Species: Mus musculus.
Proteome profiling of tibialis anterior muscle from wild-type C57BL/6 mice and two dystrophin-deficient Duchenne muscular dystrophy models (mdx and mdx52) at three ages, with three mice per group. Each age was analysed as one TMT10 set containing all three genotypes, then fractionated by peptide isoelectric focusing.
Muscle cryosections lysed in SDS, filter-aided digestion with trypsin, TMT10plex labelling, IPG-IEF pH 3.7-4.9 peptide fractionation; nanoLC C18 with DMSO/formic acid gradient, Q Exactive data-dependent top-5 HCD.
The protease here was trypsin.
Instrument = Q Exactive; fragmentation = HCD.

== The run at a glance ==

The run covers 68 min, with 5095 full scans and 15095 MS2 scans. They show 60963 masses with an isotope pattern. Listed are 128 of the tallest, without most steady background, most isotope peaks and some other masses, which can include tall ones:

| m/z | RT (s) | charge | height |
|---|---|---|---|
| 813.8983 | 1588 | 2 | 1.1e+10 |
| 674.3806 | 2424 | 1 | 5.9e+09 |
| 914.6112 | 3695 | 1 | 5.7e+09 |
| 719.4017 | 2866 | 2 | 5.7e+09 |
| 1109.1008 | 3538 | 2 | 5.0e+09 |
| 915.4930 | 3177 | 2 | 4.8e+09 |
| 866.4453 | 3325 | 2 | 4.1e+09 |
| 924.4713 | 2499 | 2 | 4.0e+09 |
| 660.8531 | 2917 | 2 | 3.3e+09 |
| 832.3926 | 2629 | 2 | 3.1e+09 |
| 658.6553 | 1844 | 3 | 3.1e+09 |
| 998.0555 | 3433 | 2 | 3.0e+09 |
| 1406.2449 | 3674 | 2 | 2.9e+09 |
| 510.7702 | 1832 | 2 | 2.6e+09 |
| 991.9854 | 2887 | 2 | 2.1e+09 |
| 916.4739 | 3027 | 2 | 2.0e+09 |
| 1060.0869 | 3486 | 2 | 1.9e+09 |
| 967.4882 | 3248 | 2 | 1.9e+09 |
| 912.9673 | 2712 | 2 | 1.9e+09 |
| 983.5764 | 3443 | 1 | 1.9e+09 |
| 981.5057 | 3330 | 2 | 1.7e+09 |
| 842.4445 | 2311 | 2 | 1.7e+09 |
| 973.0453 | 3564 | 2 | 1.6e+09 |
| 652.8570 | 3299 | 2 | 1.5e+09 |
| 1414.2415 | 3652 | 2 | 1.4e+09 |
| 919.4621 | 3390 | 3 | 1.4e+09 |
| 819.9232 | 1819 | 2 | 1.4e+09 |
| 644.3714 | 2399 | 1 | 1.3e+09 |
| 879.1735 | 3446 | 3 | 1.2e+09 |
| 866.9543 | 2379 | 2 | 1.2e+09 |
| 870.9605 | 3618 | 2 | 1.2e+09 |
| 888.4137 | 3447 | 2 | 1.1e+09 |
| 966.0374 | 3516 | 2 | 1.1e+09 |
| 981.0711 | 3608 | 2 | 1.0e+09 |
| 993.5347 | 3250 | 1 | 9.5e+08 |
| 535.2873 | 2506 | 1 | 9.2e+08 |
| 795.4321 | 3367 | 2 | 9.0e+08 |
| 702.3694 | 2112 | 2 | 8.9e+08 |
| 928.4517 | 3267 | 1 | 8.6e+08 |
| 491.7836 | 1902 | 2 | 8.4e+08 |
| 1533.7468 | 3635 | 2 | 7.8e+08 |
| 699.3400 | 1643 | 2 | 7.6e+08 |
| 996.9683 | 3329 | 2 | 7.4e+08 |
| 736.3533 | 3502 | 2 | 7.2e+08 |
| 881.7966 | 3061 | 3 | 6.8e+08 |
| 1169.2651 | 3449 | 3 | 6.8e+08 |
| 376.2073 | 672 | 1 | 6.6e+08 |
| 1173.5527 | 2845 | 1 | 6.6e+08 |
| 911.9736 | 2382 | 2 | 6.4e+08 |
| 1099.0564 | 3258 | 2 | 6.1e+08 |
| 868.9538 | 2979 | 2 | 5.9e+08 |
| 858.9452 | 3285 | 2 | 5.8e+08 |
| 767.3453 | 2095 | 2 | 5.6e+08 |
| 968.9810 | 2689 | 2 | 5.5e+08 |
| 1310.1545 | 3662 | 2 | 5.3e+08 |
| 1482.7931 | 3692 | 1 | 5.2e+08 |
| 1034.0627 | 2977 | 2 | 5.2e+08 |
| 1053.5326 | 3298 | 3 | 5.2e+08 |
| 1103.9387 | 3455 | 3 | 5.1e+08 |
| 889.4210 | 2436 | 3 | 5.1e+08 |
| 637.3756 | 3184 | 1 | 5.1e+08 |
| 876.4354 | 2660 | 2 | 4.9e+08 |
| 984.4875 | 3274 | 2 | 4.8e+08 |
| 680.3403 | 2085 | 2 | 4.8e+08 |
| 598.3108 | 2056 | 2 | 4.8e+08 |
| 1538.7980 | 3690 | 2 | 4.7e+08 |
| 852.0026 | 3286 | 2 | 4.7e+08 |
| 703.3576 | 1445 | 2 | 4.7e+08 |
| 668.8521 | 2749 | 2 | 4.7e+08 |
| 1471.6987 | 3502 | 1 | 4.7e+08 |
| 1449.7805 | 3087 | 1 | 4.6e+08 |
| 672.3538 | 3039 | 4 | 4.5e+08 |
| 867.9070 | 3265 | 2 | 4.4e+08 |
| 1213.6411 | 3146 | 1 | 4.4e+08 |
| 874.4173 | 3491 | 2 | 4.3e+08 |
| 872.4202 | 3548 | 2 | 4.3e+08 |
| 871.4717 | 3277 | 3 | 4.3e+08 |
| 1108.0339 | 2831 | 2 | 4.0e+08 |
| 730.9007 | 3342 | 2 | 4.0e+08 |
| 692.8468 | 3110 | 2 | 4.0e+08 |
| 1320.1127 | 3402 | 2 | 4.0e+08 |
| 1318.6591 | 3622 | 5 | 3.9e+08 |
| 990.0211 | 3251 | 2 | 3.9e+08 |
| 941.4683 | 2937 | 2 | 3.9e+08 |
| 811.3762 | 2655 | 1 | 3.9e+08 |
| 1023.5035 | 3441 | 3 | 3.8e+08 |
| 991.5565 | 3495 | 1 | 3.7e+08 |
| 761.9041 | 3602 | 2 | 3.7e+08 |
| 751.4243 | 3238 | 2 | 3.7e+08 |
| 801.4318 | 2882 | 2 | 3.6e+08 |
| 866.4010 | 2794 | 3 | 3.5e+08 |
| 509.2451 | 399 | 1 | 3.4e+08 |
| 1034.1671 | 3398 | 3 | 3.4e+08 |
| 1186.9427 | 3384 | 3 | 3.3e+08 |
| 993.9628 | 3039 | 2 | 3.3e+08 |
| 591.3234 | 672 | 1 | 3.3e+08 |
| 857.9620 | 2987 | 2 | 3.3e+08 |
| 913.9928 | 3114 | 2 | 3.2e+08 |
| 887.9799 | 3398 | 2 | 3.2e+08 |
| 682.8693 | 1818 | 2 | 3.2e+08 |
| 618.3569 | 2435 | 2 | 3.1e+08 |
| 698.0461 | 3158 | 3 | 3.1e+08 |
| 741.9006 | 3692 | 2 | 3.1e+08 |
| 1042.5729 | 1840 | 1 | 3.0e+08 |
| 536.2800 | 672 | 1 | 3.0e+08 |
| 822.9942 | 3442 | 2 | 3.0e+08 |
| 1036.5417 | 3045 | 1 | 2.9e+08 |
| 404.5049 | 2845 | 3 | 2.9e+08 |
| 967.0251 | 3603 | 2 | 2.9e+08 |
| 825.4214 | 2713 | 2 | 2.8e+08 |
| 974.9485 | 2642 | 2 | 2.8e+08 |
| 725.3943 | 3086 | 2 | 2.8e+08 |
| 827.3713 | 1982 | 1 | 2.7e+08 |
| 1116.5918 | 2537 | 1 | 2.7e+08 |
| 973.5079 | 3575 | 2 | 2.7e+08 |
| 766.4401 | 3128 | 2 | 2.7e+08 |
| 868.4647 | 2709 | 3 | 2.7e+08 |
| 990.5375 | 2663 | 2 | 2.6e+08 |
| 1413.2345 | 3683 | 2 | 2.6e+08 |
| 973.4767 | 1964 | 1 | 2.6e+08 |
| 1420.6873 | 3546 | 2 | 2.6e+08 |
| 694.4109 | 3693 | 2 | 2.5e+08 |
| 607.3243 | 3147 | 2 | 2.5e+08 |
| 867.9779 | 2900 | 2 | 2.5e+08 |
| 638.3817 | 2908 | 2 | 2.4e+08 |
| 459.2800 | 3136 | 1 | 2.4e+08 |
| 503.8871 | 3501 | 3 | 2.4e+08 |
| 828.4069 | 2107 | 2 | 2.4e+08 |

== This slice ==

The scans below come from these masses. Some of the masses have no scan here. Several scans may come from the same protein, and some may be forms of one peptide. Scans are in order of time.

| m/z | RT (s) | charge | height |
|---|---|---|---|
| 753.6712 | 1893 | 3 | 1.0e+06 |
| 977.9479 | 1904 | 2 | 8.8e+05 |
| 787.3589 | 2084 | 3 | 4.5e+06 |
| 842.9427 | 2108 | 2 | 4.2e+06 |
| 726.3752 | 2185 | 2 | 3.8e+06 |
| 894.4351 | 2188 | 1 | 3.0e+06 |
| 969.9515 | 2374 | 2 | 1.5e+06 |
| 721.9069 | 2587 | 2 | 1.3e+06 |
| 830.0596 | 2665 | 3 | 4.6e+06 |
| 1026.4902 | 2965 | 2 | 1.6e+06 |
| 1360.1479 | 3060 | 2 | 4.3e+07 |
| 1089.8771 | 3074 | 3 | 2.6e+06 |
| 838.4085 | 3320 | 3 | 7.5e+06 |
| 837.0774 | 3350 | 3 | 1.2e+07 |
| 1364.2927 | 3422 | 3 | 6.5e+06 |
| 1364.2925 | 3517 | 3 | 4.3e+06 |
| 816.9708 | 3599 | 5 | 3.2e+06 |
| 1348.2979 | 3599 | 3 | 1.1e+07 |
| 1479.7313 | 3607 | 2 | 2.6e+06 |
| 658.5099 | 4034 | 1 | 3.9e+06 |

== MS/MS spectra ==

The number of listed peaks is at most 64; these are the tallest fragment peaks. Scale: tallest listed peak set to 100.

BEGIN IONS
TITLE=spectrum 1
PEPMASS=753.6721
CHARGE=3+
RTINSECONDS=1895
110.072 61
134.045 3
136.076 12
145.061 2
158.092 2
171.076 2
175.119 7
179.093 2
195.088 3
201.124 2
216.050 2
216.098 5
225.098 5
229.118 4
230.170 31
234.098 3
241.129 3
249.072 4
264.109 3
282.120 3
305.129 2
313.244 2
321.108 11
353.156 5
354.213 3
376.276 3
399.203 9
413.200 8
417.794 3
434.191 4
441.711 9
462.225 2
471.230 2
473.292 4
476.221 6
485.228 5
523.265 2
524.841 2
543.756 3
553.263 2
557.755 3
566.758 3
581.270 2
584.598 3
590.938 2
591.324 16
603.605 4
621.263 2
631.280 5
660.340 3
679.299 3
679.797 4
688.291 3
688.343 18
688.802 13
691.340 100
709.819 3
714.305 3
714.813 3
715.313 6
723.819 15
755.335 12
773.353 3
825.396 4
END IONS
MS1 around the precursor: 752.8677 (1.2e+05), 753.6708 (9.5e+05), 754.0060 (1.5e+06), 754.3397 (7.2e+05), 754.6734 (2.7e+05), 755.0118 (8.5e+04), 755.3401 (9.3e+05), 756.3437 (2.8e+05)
Peptide call: (tmt)-DDK(succ)HGSYENAVHSGALDD (prob. 0.80)
Source protein: T-complex protein 1 subunit alpha (Tcp1, P11983), if the peptide is right
Identified fragments: 110.072 imm. H, 134.045 y1, 136.076 imm. Y, 216.098 int(SGA), 230.170 cleaved tag, 249.072 y2, 264.109 int(HGS-H2O), 282.120 int(HGS), 353.156 int(HSGA), 413.200 b4^2+, 441.711 b5^2+, 476.221 b6-H2O^2+, 485.228 b6^2+, 557.755 b7-H2O^2+, 566.758 b7^2+, 631.280 b8^2+, 660.340 a3, 679.299 b9-H2O^2+, 679.797 b9-H2O^2+ iso1, 714.305 y7, 714.813 b10-H2O^2+, 715.313 b10-NH3^2+, 723.819 b10^2+, 773.353 b11^2+, 825.396 b4

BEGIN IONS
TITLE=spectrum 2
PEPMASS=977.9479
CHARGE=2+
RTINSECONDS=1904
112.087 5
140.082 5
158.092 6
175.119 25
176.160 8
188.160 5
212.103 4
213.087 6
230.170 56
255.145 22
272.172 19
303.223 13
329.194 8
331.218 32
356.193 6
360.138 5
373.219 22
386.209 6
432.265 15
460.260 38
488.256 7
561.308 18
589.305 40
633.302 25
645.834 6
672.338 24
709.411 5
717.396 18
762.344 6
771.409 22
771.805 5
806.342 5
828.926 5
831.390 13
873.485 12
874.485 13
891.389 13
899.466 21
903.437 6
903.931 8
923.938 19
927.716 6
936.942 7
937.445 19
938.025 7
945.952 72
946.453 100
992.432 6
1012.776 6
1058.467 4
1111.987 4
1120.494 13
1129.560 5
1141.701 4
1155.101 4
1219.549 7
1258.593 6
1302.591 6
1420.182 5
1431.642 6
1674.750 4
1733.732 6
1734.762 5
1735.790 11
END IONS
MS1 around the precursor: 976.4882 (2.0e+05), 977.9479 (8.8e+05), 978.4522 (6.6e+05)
Peptide call: (tmt)-TEEM(ox)VQTEEMETPR (prob. 0.99)
Source protein: BAG family molecular chaperone regulator 1 (Bag1, Q60739)
Identified fragments: 112.087 imm. R-NH3, 158.092 y1-NH3, 175.119 y1, 230.170 cleaved tag, 255.145 y2-NH3, 272.172 y2, 303.223 a1, 331.218 b1, 356.193 y3-NH3, 360.138 int(TEE), 373.219 y3, 432.265 a2, 460.260 b2, 561.308 a3, 589.305 b3, 633.302 y5, 672.338 b4-CH4SO, 762.344 y6, 771.409 b5-CH4SO, 891.389 y7, 899.466 b6-CH4SO, 945.952 precursor-CH4SO^2+, 946.453 precursor-CH4SO^2+ iso1, 992.432 y8, 1120.494 y9, 1129.560 b8-CH4SO, 1258.593 b9-CH4SO, 1302.591 y11-CH4SO, 1431.642 y12-CH4SO

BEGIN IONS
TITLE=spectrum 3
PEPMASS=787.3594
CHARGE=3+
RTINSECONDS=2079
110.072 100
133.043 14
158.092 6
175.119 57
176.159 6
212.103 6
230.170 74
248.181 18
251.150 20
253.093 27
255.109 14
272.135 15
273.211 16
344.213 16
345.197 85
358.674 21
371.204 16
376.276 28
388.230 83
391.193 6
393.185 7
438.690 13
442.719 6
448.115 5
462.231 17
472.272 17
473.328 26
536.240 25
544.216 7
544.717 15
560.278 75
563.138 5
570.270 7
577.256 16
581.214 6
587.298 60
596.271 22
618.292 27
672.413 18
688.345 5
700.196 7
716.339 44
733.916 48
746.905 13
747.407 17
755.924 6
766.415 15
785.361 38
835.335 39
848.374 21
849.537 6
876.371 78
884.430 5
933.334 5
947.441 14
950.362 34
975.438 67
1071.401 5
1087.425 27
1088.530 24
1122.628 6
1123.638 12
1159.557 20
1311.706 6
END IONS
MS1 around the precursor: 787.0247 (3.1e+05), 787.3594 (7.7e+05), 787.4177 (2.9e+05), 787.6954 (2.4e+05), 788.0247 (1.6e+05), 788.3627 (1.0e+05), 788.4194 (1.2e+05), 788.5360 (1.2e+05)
Peptide call: unassigned

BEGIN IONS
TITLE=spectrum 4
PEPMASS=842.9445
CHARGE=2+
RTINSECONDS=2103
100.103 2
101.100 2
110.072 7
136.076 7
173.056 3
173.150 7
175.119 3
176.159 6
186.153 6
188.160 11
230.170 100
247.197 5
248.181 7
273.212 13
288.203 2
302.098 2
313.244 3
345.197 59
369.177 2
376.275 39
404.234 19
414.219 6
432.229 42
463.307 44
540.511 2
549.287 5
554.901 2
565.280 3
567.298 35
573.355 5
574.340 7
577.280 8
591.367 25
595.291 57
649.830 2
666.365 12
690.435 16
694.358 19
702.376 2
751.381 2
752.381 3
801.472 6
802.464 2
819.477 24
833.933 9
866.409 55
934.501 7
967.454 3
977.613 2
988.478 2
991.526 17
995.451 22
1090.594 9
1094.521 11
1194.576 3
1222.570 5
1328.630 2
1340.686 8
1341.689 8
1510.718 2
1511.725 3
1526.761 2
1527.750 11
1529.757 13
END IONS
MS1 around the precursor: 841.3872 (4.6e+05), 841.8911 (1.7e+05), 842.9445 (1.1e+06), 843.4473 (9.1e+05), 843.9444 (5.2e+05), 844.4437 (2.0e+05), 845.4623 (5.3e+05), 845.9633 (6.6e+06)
Peptide call: (tmt)-DSYVGDEARSK(tmt) (prob. 0.90)
Source protein: a variant or close relative of Actin, alpha skeletal muscle (Acta1, P68134)
Identified fragments: 136.076 imm. Y, 173.056 int(GD), 230.170 cleaved tag, 302.098 int(GDE), 345.197 b1, 376.275 y1, 404.234 a2, 414.219 b2-H2O, 432.229 b2, 463.307 y2, 567.298 a3, 577.280 b3-H2O, 595.291 b3, 666.365 a4, 690.435 y4, 694.358 b4, 751.381 b5, 801.472 y5-H2O, 802.464 y5-NH3, 819.477 y5, 833.933 precursor-H2O^2+, 866.409 b6, 934.501 y6, 967.454 a7, 991.526 y7, 995.451 b7, 1090.594 y8, 1222.570 b9, 1340.686 y10, 1341.689 y10 iso1

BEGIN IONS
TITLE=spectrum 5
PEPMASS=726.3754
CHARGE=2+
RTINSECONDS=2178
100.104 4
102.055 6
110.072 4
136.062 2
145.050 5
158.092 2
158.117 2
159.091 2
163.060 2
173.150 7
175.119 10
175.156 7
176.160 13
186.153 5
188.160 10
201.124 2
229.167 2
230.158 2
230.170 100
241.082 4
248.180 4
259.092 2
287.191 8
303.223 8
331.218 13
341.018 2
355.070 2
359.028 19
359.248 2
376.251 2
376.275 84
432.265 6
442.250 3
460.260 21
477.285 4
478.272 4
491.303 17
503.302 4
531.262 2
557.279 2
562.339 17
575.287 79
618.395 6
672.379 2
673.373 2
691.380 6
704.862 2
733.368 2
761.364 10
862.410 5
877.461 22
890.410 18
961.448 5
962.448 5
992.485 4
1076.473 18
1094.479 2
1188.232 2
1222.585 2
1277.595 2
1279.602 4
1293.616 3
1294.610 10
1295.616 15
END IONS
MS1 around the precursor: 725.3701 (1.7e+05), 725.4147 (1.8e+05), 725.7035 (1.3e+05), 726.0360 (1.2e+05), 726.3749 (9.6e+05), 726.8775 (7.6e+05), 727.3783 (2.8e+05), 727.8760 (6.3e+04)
Peptide call: (tmt)-TEDWEADK(tmt) (prob. 0.99)
Source protein: Nebulin (Neb, A0A571BF58)
Identified fragments: 102.055 imm. E, 159.091 imm. W, 230.170 cleaved tag, 303.223 a1, 331.218 b1, 359.248 y1-NH3, 376.275 y1, 432.265 a2, 442.250 b2-H2O, 460.260 b2, 491.303 y2, 557.279 b3-H2O, 562.339 y3, 575.287 b3, 673.373 y4-H2O, 691.380 y4, 733.368 a4, 761.364 b4, 862.410 a5, 877.461 y5, 890.410 b5, 961.448 b6, 962.448 b6 iso1, 992.485 y6, 1076.473 b7

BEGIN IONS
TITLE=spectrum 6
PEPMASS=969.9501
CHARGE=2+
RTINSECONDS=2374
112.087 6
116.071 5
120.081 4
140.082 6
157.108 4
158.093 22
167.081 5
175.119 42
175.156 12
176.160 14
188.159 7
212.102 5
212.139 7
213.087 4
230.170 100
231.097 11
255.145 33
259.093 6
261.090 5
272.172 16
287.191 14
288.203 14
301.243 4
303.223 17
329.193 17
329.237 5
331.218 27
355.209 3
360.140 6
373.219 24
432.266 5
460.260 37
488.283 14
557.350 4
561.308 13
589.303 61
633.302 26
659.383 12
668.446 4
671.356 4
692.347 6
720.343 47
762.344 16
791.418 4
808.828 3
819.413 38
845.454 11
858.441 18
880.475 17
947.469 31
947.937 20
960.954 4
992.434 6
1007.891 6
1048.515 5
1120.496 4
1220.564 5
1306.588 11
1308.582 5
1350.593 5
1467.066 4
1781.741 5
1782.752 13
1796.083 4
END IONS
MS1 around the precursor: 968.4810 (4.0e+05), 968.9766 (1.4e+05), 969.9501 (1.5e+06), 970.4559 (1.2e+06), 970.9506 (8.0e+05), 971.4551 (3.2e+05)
Against scan 2, this peptide measures about 16.00 Da lighter. Recurring here: scan 2's b3, y1, y2, y3, y5, y6, y8 and y9.
Peptide call: (tmt)-TEEMVQTEEMETPR (prob. 0.99)
Source protein: BAG family molecular chaperone regulator 1 (Bag1, Q60739)
Identified fragments: 112.087 imm. R-NH3, 157.108 y1-H2O, 158.093 y1-NH3, 175.119 y1, 213.087 int(TE-H2O), 230.170 cleaved tag, 231.097 int(TE), 255.145 y2-NH3, 259.093 int(EE), 261.090 int(EM), 272.172 y2, 303.223 a1, 331.218 b1, 355.209 y3-H2O, 360.140 int(TEE), 373.219 y3, 432.266 a2, 460.260 b2, 561.308 a3, 589.303 b3, 633.302 y5, 692.347 a4, 720.343 b4, 762.344 y6, 791.418 a5, 819.413 b5, 947.469 b6, 960.954 precursor-H2O^2+, 992.434 y8, 1048.515 b7, 1120.496 y9, 1350.593 y11

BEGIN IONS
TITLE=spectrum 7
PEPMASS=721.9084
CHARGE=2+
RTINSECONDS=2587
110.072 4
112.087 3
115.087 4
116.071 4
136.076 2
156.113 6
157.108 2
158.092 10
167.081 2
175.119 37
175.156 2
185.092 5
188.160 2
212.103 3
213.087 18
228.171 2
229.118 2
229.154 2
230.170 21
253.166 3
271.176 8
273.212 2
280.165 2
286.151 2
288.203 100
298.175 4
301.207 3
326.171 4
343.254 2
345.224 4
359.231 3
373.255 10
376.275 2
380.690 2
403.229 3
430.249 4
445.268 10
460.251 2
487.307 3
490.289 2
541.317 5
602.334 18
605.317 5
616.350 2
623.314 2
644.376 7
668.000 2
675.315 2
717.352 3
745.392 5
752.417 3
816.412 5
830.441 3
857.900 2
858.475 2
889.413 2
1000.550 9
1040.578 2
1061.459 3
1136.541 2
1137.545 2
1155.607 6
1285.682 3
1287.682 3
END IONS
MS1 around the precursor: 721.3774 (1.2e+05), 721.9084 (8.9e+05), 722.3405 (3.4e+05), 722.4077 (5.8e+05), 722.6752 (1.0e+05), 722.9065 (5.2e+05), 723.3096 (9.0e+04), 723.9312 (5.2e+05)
Peptide call: (tmt)-AEVSELPN(deam)VVR (prob. 0.85) or (tmt)-AEVSELPNVVR selected as M+1 (prob. 0.10)
Either deamidation, or the instrument picked a heavier isotope.
Source protein: Glycine--tRNA ligase (Gars1, Q9CZD3)
Identified fragments under the best match: 112.087 imm. R-NH3, 157.108 y1-H2O, 158.092 y1-NH3, 175.119 y1, 230.170 cleaved tag, 273.212 a1, 301.207 b1, 373.255 y3, 430.249 b2, 616.350 b4, 745.392 b5, 858.475 b6

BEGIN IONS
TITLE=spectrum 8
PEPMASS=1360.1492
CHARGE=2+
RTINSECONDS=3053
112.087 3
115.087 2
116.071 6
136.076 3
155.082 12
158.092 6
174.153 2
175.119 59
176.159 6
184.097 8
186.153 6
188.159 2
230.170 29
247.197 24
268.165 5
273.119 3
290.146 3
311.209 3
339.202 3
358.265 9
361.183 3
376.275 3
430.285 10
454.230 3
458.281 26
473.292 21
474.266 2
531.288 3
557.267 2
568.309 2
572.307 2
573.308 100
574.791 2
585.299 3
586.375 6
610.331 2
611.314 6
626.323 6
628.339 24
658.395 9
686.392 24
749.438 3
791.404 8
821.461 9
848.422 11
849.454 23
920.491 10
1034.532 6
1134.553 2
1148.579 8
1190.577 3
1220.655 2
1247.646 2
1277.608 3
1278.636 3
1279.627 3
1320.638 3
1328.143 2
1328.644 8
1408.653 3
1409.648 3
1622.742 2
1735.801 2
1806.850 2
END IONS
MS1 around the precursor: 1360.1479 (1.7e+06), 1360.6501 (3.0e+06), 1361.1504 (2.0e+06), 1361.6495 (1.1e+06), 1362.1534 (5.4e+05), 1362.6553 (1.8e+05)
Peptide call: (tmt)-K(succ)DLYANNVM(ox)SGGTTMYPGIADR (prob. 0.75) or (tmt)-K(succ)DLYANNVMSGGTTM(ox)YPGIADR (prob. 0.15)
The peaks do not settle the modification site.
Source protein: Actin, alpha skeletal muscle (Acta1, P68134)
Identified fragments under the best match: 112.087 imm. R-NH3, 136.076 imm. Y, 155.082 int(PG), 158.092 y1-NH3, 175.119 y1, 230.170 cleaved tag, 268.165 int(PGI), 273.119 y2-NH3, 290.146 y2, 339.202 int(PGIA), 361.183 y3, 430.285 a1, 454.230 int(PGIAD), 458.281 b1, 474.266 y4, 531.288 y5, 573.308 b2, 610.331 y6-H2O, 611.314 y6-NH3, 628.339 y6, 658.395 a3, 686.392 b3, 791.404 y7, 821.461 a4, 849.454 b4, 920.491 b5, 1034.532 b6, 1148.579 b7, 1247.646 b8, 1328.143 precursor-CH4SO^2+, 1408.653 y14-CH4SO, 1409.648 y14-CH4SO iso1, 1735.801 y17-CH4SO, 1806.850 y18-CH4SO

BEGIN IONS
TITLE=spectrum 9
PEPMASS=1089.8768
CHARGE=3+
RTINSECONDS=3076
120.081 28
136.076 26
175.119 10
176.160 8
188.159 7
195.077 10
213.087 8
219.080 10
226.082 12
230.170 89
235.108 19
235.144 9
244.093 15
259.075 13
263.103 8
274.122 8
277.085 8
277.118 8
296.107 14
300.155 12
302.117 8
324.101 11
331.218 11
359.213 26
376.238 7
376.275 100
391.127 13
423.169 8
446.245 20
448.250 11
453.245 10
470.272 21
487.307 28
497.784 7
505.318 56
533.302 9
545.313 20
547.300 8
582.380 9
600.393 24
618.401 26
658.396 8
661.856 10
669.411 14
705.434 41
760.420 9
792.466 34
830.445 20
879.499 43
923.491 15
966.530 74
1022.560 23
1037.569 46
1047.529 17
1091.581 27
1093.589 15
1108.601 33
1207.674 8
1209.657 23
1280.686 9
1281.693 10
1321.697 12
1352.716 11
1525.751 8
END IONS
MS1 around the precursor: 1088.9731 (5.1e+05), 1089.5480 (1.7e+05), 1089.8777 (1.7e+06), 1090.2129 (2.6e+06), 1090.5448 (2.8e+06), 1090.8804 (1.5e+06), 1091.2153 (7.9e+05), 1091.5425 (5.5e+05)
Peptide call: EK(tmt)LC(cam)YVALDFENEM(ox)ATAASSSSLEK(tmt) (prob. 0.99)
Source protein: Actin, alpha skeletal muscle (Acta1, P68134) (or a close relative)
Identified fragments: 120.081 imm. F, 136.076 imm. Y, 219.080 int(M(ox)A), 226.082 int(EN-H2O), 230.170 cleaved tag, 235.108 int(DF-CO), 244.093 int(EN), 259.075 int(EM(ox)-H2O), 263.103 int(DF), 274.122 int(LC(cam)), 277.085 int(EM(ox)), 277.118 int(FE), 296.107 int(C(cam)Y-CO), 300.155 int(ALD), 324.101 int(C(cam)Y), 376.275 y1, 391.127 int(NEM(ox)), 423.169 int(C(cam)YV), 453.245 b5-H2O^2+, 487.307 b2, 505.318 y2, 547.300 b7^2+, 582.380 b3-H2O, 600.393 b3, 618.401 y3, 705.434 y4, 760.420 b4, 792.466 y5, 879.499 y6, 923.491 b5, 966.530 y7, 1022.560 b6, 1037.569 y8, 1091.581 y9-NH3, 1093.589 b7, 1108.601 y9, 1209.657 y10, 1280.686 y11, 1281.693 y11 iso1, 1321.697 b9

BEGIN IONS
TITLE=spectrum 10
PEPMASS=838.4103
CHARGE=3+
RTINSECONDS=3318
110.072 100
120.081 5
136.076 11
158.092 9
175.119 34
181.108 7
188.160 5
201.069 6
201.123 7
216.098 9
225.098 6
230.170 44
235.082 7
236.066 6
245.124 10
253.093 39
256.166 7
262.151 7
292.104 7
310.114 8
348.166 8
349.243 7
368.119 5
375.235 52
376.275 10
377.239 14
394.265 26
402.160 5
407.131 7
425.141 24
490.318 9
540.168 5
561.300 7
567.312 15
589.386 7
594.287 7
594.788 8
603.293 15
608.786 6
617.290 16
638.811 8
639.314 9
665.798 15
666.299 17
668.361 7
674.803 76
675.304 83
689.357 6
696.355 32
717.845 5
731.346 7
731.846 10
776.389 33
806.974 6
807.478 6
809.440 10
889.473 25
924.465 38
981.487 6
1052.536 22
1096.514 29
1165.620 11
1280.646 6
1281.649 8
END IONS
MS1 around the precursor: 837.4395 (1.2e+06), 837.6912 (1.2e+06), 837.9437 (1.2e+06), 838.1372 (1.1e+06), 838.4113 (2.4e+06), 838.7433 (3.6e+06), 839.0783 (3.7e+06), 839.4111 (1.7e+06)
Peptide call: (tmt)-FW(kyn)ELDGDHDLYISQADLSR (prob. 0.90)
Source protein: 3222402P14Rik protein (Ppp2r3a, B2RXC8)
Identified fragments: 110.072 imm. H, 120.081 imm. F, 136.076 imm. Y, 158.092 y1-NH3, 175.119 y1, 201.123 int(IS), 216.098 int(SQ), 225.098 int(DH-CO), 230.170 cleaved tag, 245.124 y2-NH3, 253.093 int(DH), 262.151 y2, 310.114 int(GDH), 349.243 a1, 368.119 int(DHD), 375.235 y3, 377.239 b1, 402.160 int(SQAD), 425.141 int(DGDH), 561.300 y5, 567.312 b2, 617.290 b8^2+, 665.798 b9-H2O^2+, 666.299 b9-H2O^2+ iso1, 668.361 a3, 674.803 b9^2+, 675.304 b9^2+ iso1, 689.357 y6, 696.355 b3, 731.346 b10^2+, 731.846 b10^2+ iso1, 776.389 y7, 809.440 b4, 889.473 y8, 924.465 b5, 981.487 b6, 1052.536 y9, 1096.514 b7, 1165.620 y10, 1280.646 y11, 1281.649 y11 iso1

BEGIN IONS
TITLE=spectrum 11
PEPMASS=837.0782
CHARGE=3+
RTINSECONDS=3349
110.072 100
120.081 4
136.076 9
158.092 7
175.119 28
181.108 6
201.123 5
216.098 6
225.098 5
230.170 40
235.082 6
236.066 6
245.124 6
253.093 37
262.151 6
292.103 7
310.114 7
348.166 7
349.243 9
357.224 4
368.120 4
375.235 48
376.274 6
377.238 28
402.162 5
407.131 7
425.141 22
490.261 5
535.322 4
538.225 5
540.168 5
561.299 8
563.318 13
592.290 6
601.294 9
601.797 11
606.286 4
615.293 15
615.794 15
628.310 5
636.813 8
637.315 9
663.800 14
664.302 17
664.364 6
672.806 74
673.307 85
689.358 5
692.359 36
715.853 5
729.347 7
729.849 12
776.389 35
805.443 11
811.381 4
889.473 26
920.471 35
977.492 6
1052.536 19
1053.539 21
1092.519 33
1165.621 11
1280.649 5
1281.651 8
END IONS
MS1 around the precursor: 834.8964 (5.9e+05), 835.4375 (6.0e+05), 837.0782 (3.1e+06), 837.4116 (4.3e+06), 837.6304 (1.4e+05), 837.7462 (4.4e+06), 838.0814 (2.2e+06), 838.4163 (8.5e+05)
Compared with scan 10, this peptide measures about 4.00 Da lighter. Recurring here: that scan's y3, y5, y6, y7, y8, y9, y10 and y11. Moved by the same mass: that scan's b2 to 563.318, b3 to 692.359, b4 to 805.443, b5 to 920.471, b6 to 977.492.
Peptide call: (tmt)-FWELDGDHDLYISQADLSR (prob. 0.99)
Source protein: 3222402P14Rik protein (Ppp2r3a, B2RXC8)
Identified fragments: 110.072 imm. H, 120.081 imm. F, 136.076 imm. Y, 158.092 y1-NH3, 175.119 y1, 201.123 int(IS), 216.098 int(SQ), 225.098 int(DH-CO), 230.170 cleaved tag, 245.124 y2-NH3, 253.093 int(DH), 262.151 y2, 310.114 int(GDH), 349.243 a1, 357.224 y3-H2O, 368.120 int(DHD), 375.235 y3, 377.238 b1, 402.162 int(SQAD), 425.141 int(DGDH), 490.261 y4, 535.322 a2, 561.299 y5, 563.318 b2, 606.286 b8-H2O^2+, 615.293 b8^2+, 615.794 b8^2+ iso1, 663.800 b9-H2O^2+, 664.302 b9-H2O^2+ iso1, 664.364 a3, 672.806 b9^2+, 673.307 b9^2+ iso1, 689.358 y6, 692.359 b3, 729.347 b10^2+, 729.849 b10^2+ iso1, 776.389 y7, 805.443 b4, 889.473 y8, 920.471 b5, 977.492 b6, 1052.536 y9, 1053.539 y9 iso1, 1092.519 b7, 1165.621 y10, 1280.649 y11, 1281.651 y11 iso1

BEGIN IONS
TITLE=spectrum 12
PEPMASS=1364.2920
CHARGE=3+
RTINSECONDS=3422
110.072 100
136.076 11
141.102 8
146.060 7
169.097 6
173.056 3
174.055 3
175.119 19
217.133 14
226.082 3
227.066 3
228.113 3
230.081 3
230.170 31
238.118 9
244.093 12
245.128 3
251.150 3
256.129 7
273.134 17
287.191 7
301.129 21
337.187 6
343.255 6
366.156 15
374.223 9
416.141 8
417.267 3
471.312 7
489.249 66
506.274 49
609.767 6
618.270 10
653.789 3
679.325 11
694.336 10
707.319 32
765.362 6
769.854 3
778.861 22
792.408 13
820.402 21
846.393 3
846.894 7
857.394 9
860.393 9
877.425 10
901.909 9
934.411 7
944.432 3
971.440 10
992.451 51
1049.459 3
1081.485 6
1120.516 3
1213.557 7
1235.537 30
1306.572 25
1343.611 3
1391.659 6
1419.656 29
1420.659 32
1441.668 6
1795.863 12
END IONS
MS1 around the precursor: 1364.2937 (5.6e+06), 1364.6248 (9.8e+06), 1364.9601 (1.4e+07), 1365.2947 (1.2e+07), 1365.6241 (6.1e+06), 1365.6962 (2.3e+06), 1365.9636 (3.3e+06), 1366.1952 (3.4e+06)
Peptide call: (tmt)-GSDW(diox)LGDQDAIHYM(ox)TEQAPASVVELENYGMPFSR (prob. 0.90)
Source protein: Succinate dehydrogenase [ubiquinone] flavoprotein subunit, mitochondrial (Sdha, Q8K2B3)
Identified fragments: 110.072 imm. H, 136.076 imm. Y, 141.102 int(AP-CO), 169.097 int(AP), 173.056 int(GD), 175.119 y1, 217.133 int(PF-CO), 230.170 cleaved tag, 238.118 int(PAS-H2O), 244.093 int(DQ), 245.128 int(PF), 251.150 int(IH), 256.129 int(PAS), 273.134 int(HY-CO), 287.191 b1, 301.129 int(HY), 374.223 b2, 416.141 int(GDQD), 489.249 b3, 506.274 y4, 679.325 a4, 694.336 y6, 707.319 b4, 769.854 b12-H2O^2+, 778.861 b12^2+, 792.408 a5, 820.402 b5, 857.394 y7, 860.393 b13^2+, 877.425 b6, 971.440 y8, 992.451 b7, 1120.516 b8, 1213.557 y10, 1235.537 b9, 1306.572 b10, 1391.659 a11, 1419.656 b11, 1420.659 b11 iso1, 1441.668 y12, 1795.863 y16

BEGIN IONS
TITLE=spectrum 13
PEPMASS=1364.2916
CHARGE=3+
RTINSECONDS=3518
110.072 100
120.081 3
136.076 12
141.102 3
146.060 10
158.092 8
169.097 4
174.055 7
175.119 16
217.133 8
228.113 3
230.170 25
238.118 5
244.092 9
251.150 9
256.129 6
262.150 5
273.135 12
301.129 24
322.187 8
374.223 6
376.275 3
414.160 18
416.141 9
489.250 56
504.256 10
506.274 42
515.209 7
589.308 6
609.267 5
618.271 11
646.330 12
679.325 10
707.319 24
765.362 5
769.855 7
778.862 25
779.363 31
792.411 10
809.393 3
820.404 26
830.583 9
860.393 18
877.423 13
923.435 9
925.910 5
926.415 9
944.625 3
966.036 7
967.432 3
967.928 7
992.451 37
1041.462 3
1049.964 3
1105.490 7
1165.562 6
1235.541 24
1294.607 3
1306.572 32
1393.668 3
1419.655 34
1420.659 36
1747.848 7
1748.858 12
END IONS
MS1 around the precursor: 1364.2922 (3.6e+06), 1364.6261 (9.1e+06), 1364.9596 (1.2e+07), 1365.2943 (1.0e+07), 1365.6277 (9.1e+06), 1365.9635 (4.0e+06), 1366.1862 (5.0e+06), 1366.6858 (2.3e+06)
Peptide call: (tmt)-GSDW(diox)LGDQDAIHYMTEQAP(ox)ASVVELENYGMPFSR (prob. 0.20) or (tmt)-GSDW(diox)LGDQDAIHYM(ox)TEQAPASVVELENYGMPFSR (prob. 0.15)
The peaks do not settle the modification site.
Source protein: Succinate dehydrogenase [ubiquinone] flavoprotein subunit, mitochondrial (Sdha, Q8K2B3), if the peptide is right
Identified fragments under the best match: 110.072 imm. H, 120.081 imm. F, 136.076 imm. Y, 158.092 y1-NH3, 175.119 y1, 230.170 cleaved tag, 244.092 int(DQ), 251.150 int(IH), 256.129 int(AP(ox)A), 262.150 y2, 273.135 int(HY-CO), 301.129 int(HY), 322.187 int(AIH), 374.223 b2, 416.141 int(GDQD), 489.250 b3, 506.274 y4, 679.325 a4, 707.319 b4, 769.855 b12-H2O^2+, 778.862 b12^2+, 779.363 b12^2+ iso1, 792.411 a5, 820.404 b5, 860.393 b13^2+, 877.423 b6, 925.910 b14^2+, 926.415 b14^2+ iso1, 967.432 b15-H2O^2+, 967.928 b15-NH3^2+, 992.451 b7, 1235.541 b9, 1306.572 b10, 1419.655 b11, 1420.659 b11 iso1

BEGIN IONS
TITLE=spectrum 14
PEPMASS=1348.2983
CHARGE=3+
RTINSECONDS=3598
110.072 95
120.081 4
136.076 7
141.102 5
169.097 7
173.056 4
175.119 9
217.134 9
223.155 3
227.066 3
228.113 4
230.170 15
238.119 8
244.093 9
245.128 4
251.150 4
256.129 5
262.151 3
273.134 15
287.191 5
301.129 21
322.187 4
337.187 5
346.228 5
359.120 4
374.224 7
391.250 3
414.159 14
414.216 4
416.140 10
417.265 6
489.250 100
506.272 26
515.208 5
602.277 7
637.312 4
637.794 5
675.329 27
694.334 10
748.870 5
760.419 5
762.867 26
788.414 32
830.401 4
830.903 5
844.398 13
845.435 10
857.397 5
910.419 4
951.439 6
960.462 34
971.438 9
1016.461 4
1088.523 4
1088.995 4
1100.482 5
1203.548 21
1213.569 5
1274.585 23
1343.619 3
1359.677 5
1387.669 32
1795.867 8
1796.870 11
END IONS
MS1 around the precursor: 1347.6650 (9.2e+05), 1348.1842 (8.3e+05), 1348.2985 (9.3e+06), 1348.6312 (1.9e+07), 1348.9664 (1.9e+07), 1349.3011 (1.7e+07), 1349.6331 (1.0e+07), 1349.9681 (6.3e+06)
Relative to scan 12, this peptide measures about 47.98 Da lighter. The peaks in common include scan 12's b3, y1, y4, y6, y7, y8, y10 and y16.
Peptide call: (tmt)-GSDWLGDQDAIHYMTEQAPASVVELENYGMPFSR (prob. 0.99)
Source protein: Succinate dehydrogenase [ubiquinone] flavoprotein subunit, mitochondrial (Sdha, Q8K2B3)
Identified fragments: 110.072 imm. H, 120.081 imm. F, 136.076 imm. Y, 141.102 int(AP-CO), 169.097 int(AP), 173.056 int(GD), 175.119 y1, 223.155 int(IH-CO), 230.170 cleaved tag, 238.119 int(PAS-H2O), 244.093 int(DQ), 245.128 y2-NH3, 251.150 int(IH), 256.129 int(PAS), 262.151 y2, 273.134 int(HY-CO), 287.191 b1, 301.129 int(HY), 322.187 int(AIH), 346.228 a2, 359.120 int(DQD), 374.224 b2, 414.216 int(IHY), 416.140 int(GDQD), 489.250 b3, 506.272 y4, 637.312 y5, 675.329 b4, 694.334 y6, 760.419 a5, 762.867 b12^2+, 788.414 b5, 844.398 b13^2+, 845.435 b6, 857.397 y7, 951.439 b15-H2O^2+, 960.462 b7, 971.438 y8, 1088.523 b8, 1088.995 b17^2+, 1100.482 y9, 1203.548 b9, 1213.569 y10, 1274.585 b10, 1359.677 a11, 1387.669 b11, 1795.867 y16, 1796.870 y16 iso1

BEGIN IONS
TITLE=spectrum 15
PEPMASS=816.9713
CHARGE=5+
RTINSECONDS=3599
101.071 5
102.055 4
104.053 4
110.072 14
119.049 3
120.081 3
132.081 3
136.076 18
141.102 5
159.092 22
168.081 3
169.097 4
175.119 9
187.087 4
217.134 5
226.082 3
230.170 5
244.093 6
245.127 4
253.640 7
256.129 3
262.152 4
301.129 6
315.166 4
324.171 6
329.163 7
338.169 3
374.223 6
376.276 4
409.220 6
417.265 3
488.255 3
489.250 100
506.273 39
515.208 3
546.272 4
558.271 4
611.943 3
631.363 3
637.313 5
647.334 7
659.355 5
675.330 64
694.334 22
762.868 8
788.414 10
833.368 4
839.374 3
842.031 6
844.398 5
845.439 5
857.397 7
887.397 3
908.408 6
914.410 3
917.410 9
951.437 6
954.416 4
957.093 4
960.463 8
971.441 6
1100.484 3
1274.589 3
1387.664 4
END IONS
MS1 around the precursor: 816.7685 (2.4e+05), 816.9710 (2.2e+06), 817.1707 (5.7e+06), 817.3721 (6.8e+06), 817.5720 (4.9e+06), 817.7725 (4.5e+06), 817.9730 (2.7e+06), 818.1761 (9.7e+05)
Relative to scan 14, the neutral mass is about 37.95 Da heavier. The peaks in common include that scan's y1, y2, y4, y5, y6, y7, y8 and y9.
Peptide call: (tmt)-GSDWLGDQDAIHYMTEQAPASVVELENYGMPFSR plus a calcium ion in place of two protons (+37.947 Da), site not determined (prob. 0.90)
Source protein: Succinate dehydrogenase [ubiquinone] flavoprotein subunit, mitochondrial (Sdha, Q8K2B3)
Identified fragments: 101.071 imm. Q, 102.055 imm. E, 104.053 imm. M, 110.072 imm. H, 120.081 imm. F, 136.076 imm. Y, 141.102 int(AP-CO), 159.092 imm. W, 169.097 int(AP), 175.119 y1, 230.170 cleaved tag, 244.093 int(DQ), 245.127 y2-NH3, 253.640 y4^2+, 256.129 int(PAS), 262.152 y2, 301.129 int(HY), 374.223 b2, 409.220 y3, 489.250 b3, 506.273 y4, 637.313 y5, 647.334 a4, 675.330 b4, 694.334 y6, 762.868 b12^2+, 788.414 b5, 833.368 y14^2+, 844.398 b13^2+, 845.439 b6, 857.397 y7, 908.408 y16-H2O^2+, 917.410 y16^2+, 951.437 b15-H2O^2+, 954.416 y8-NH3, 960.463 b7, 971.441 y8, 1100.484 y9, 1274.589 b10, 1387.664 b11

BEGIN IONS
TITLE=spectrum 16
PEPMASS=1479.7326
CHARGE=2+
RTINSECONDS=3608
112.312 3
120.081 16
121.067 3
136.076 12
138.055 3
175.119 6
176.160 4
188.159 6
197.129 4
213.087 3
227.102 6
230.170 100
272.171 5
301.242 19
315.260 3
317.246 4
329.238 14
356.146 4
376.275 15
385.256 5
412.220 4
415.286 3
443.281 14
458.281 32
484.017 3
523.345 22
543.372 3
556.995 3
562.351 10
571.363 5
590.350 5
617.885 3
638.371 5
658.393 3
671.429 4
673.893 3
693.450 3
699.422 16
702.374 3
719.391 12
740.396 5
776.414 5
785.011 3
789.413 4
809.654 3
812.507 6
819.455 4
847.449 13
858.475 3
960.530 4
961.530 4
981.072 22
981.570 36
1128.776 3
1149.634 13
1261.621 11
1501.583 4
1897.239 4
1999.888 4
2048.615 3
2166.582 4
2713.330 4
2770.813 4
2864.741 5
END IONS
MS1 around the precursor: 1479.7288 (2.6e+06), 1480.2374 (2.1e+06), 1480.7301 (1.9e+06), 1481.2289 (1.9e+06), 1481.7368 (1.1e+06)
Peptide call: (tmt)-VNFEGALFSGYAPDGGLYMPEELPR (prob. 0.99)
Source protein: Threonine synthase-like 2 (Thnsl2, Q80W22)
Identified fragments: 120.081 imm. F, 136.076 imm. Y, 175.119 y1, 230.170 cleaved tag, 272.171 y2, 301.242 a1, 329.238 b1, 356.146 int(PEE), 385.256 y3, 415.286 a2, 443.281 b2, 562.351 a3, 590.350 b3, 719.391 b4, 740.396 y6, 776.414 b5, 819.455 a6, 847.449 b6, 960.530 b7, 961.530 b7 iso1, 1261.621 y11

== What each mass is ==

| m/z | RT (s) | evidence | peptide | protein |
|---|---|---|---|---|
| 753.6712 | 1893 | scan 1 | (tmt)-DDK(succ)HGSYENAVHSGALDD (uncertain) | Tcp1, if the peptide is right |
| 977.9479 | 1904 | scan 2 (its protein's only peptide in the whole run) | (tmt)-TEEM(ox)VQTEEMETPR | Bag1 (rests on one peptide) |
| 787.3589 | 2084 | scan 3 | no label | - |
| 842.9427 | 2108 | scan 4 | (tmt)-DSYVGDEARSK(tmt) | a variant or close relative of Acta1 |
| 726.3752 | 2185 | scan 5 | (tmt)-TEDWEADK(tmt) | Neb |
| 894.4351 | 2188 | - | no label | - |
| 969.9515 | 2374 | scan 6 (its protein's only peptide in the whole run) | (tmt)-TEEMVQTEEMETPR | Bag1 (rests on one peptide) |
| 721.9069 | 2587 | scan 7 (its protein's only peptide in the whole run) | (tmt)-AEVSELPN(deam)VVR | Gars1 (rests on one peptide) |
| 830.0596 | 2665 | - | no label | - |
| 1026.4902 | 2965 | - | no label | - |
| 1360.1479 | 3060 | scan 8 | (tmt)-K(succ)DLYANNVM(ox)SGGTTMYPGIADR (site uncertain) | Acta1 |
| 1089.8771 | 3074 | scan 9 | EK(tmt)LC(cam)YVALDFENEM(ox)ATAASSSSLEK(tmt) | Acta1 (or a close relative) |
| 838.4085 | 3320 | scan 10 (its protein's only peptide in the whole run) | (tmt)-FW(kyn)ELDGDHDLYISQADLSR | Ppp2r3a (rests on one peptide) |
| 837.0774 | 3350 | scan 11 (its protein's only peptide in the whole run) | (tmt)-FWELDGDHDLYISQADLSR | Ppp2r3a (rests on one peptide) |
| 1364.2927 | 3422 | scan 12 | (tmt)-GSDW(diox)LGDQDAIHYM(ox)TEQAPASVVELENYGMPFSR | Sdha |
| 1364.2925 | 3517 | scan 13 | (tmt)-GSDW(diox)LGDQDAIHYMTEQAP(ox)ASVVELENYGMPFSR (only a guess) | Sdha, if the peptide is right |
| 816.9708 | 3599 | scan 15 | (tmt)-GSDWLGDQDAIHYMTEQAPASVVELENYGMPFSR plus a calcium ion in place of two protons (+37.947 Da), site not determined | Sdha |
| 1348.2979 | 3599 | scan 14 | (tmt)-GSDWLGDQDAIHYMTEQAPASVVELENYGMPFSR | Sdha |
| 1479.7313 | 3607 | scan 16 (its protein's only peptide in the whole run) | (tmt)-VNFEGALFSGYAPDGGLYMPEELPR | Thnsl2 (rests on one peptide) |
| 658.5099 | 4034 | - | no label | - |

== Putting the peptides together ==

- Scans 4, 8 and 9: 3 peptides of Actin, alpha skeletal muscle (Acta1, P68134) or of its close relatives.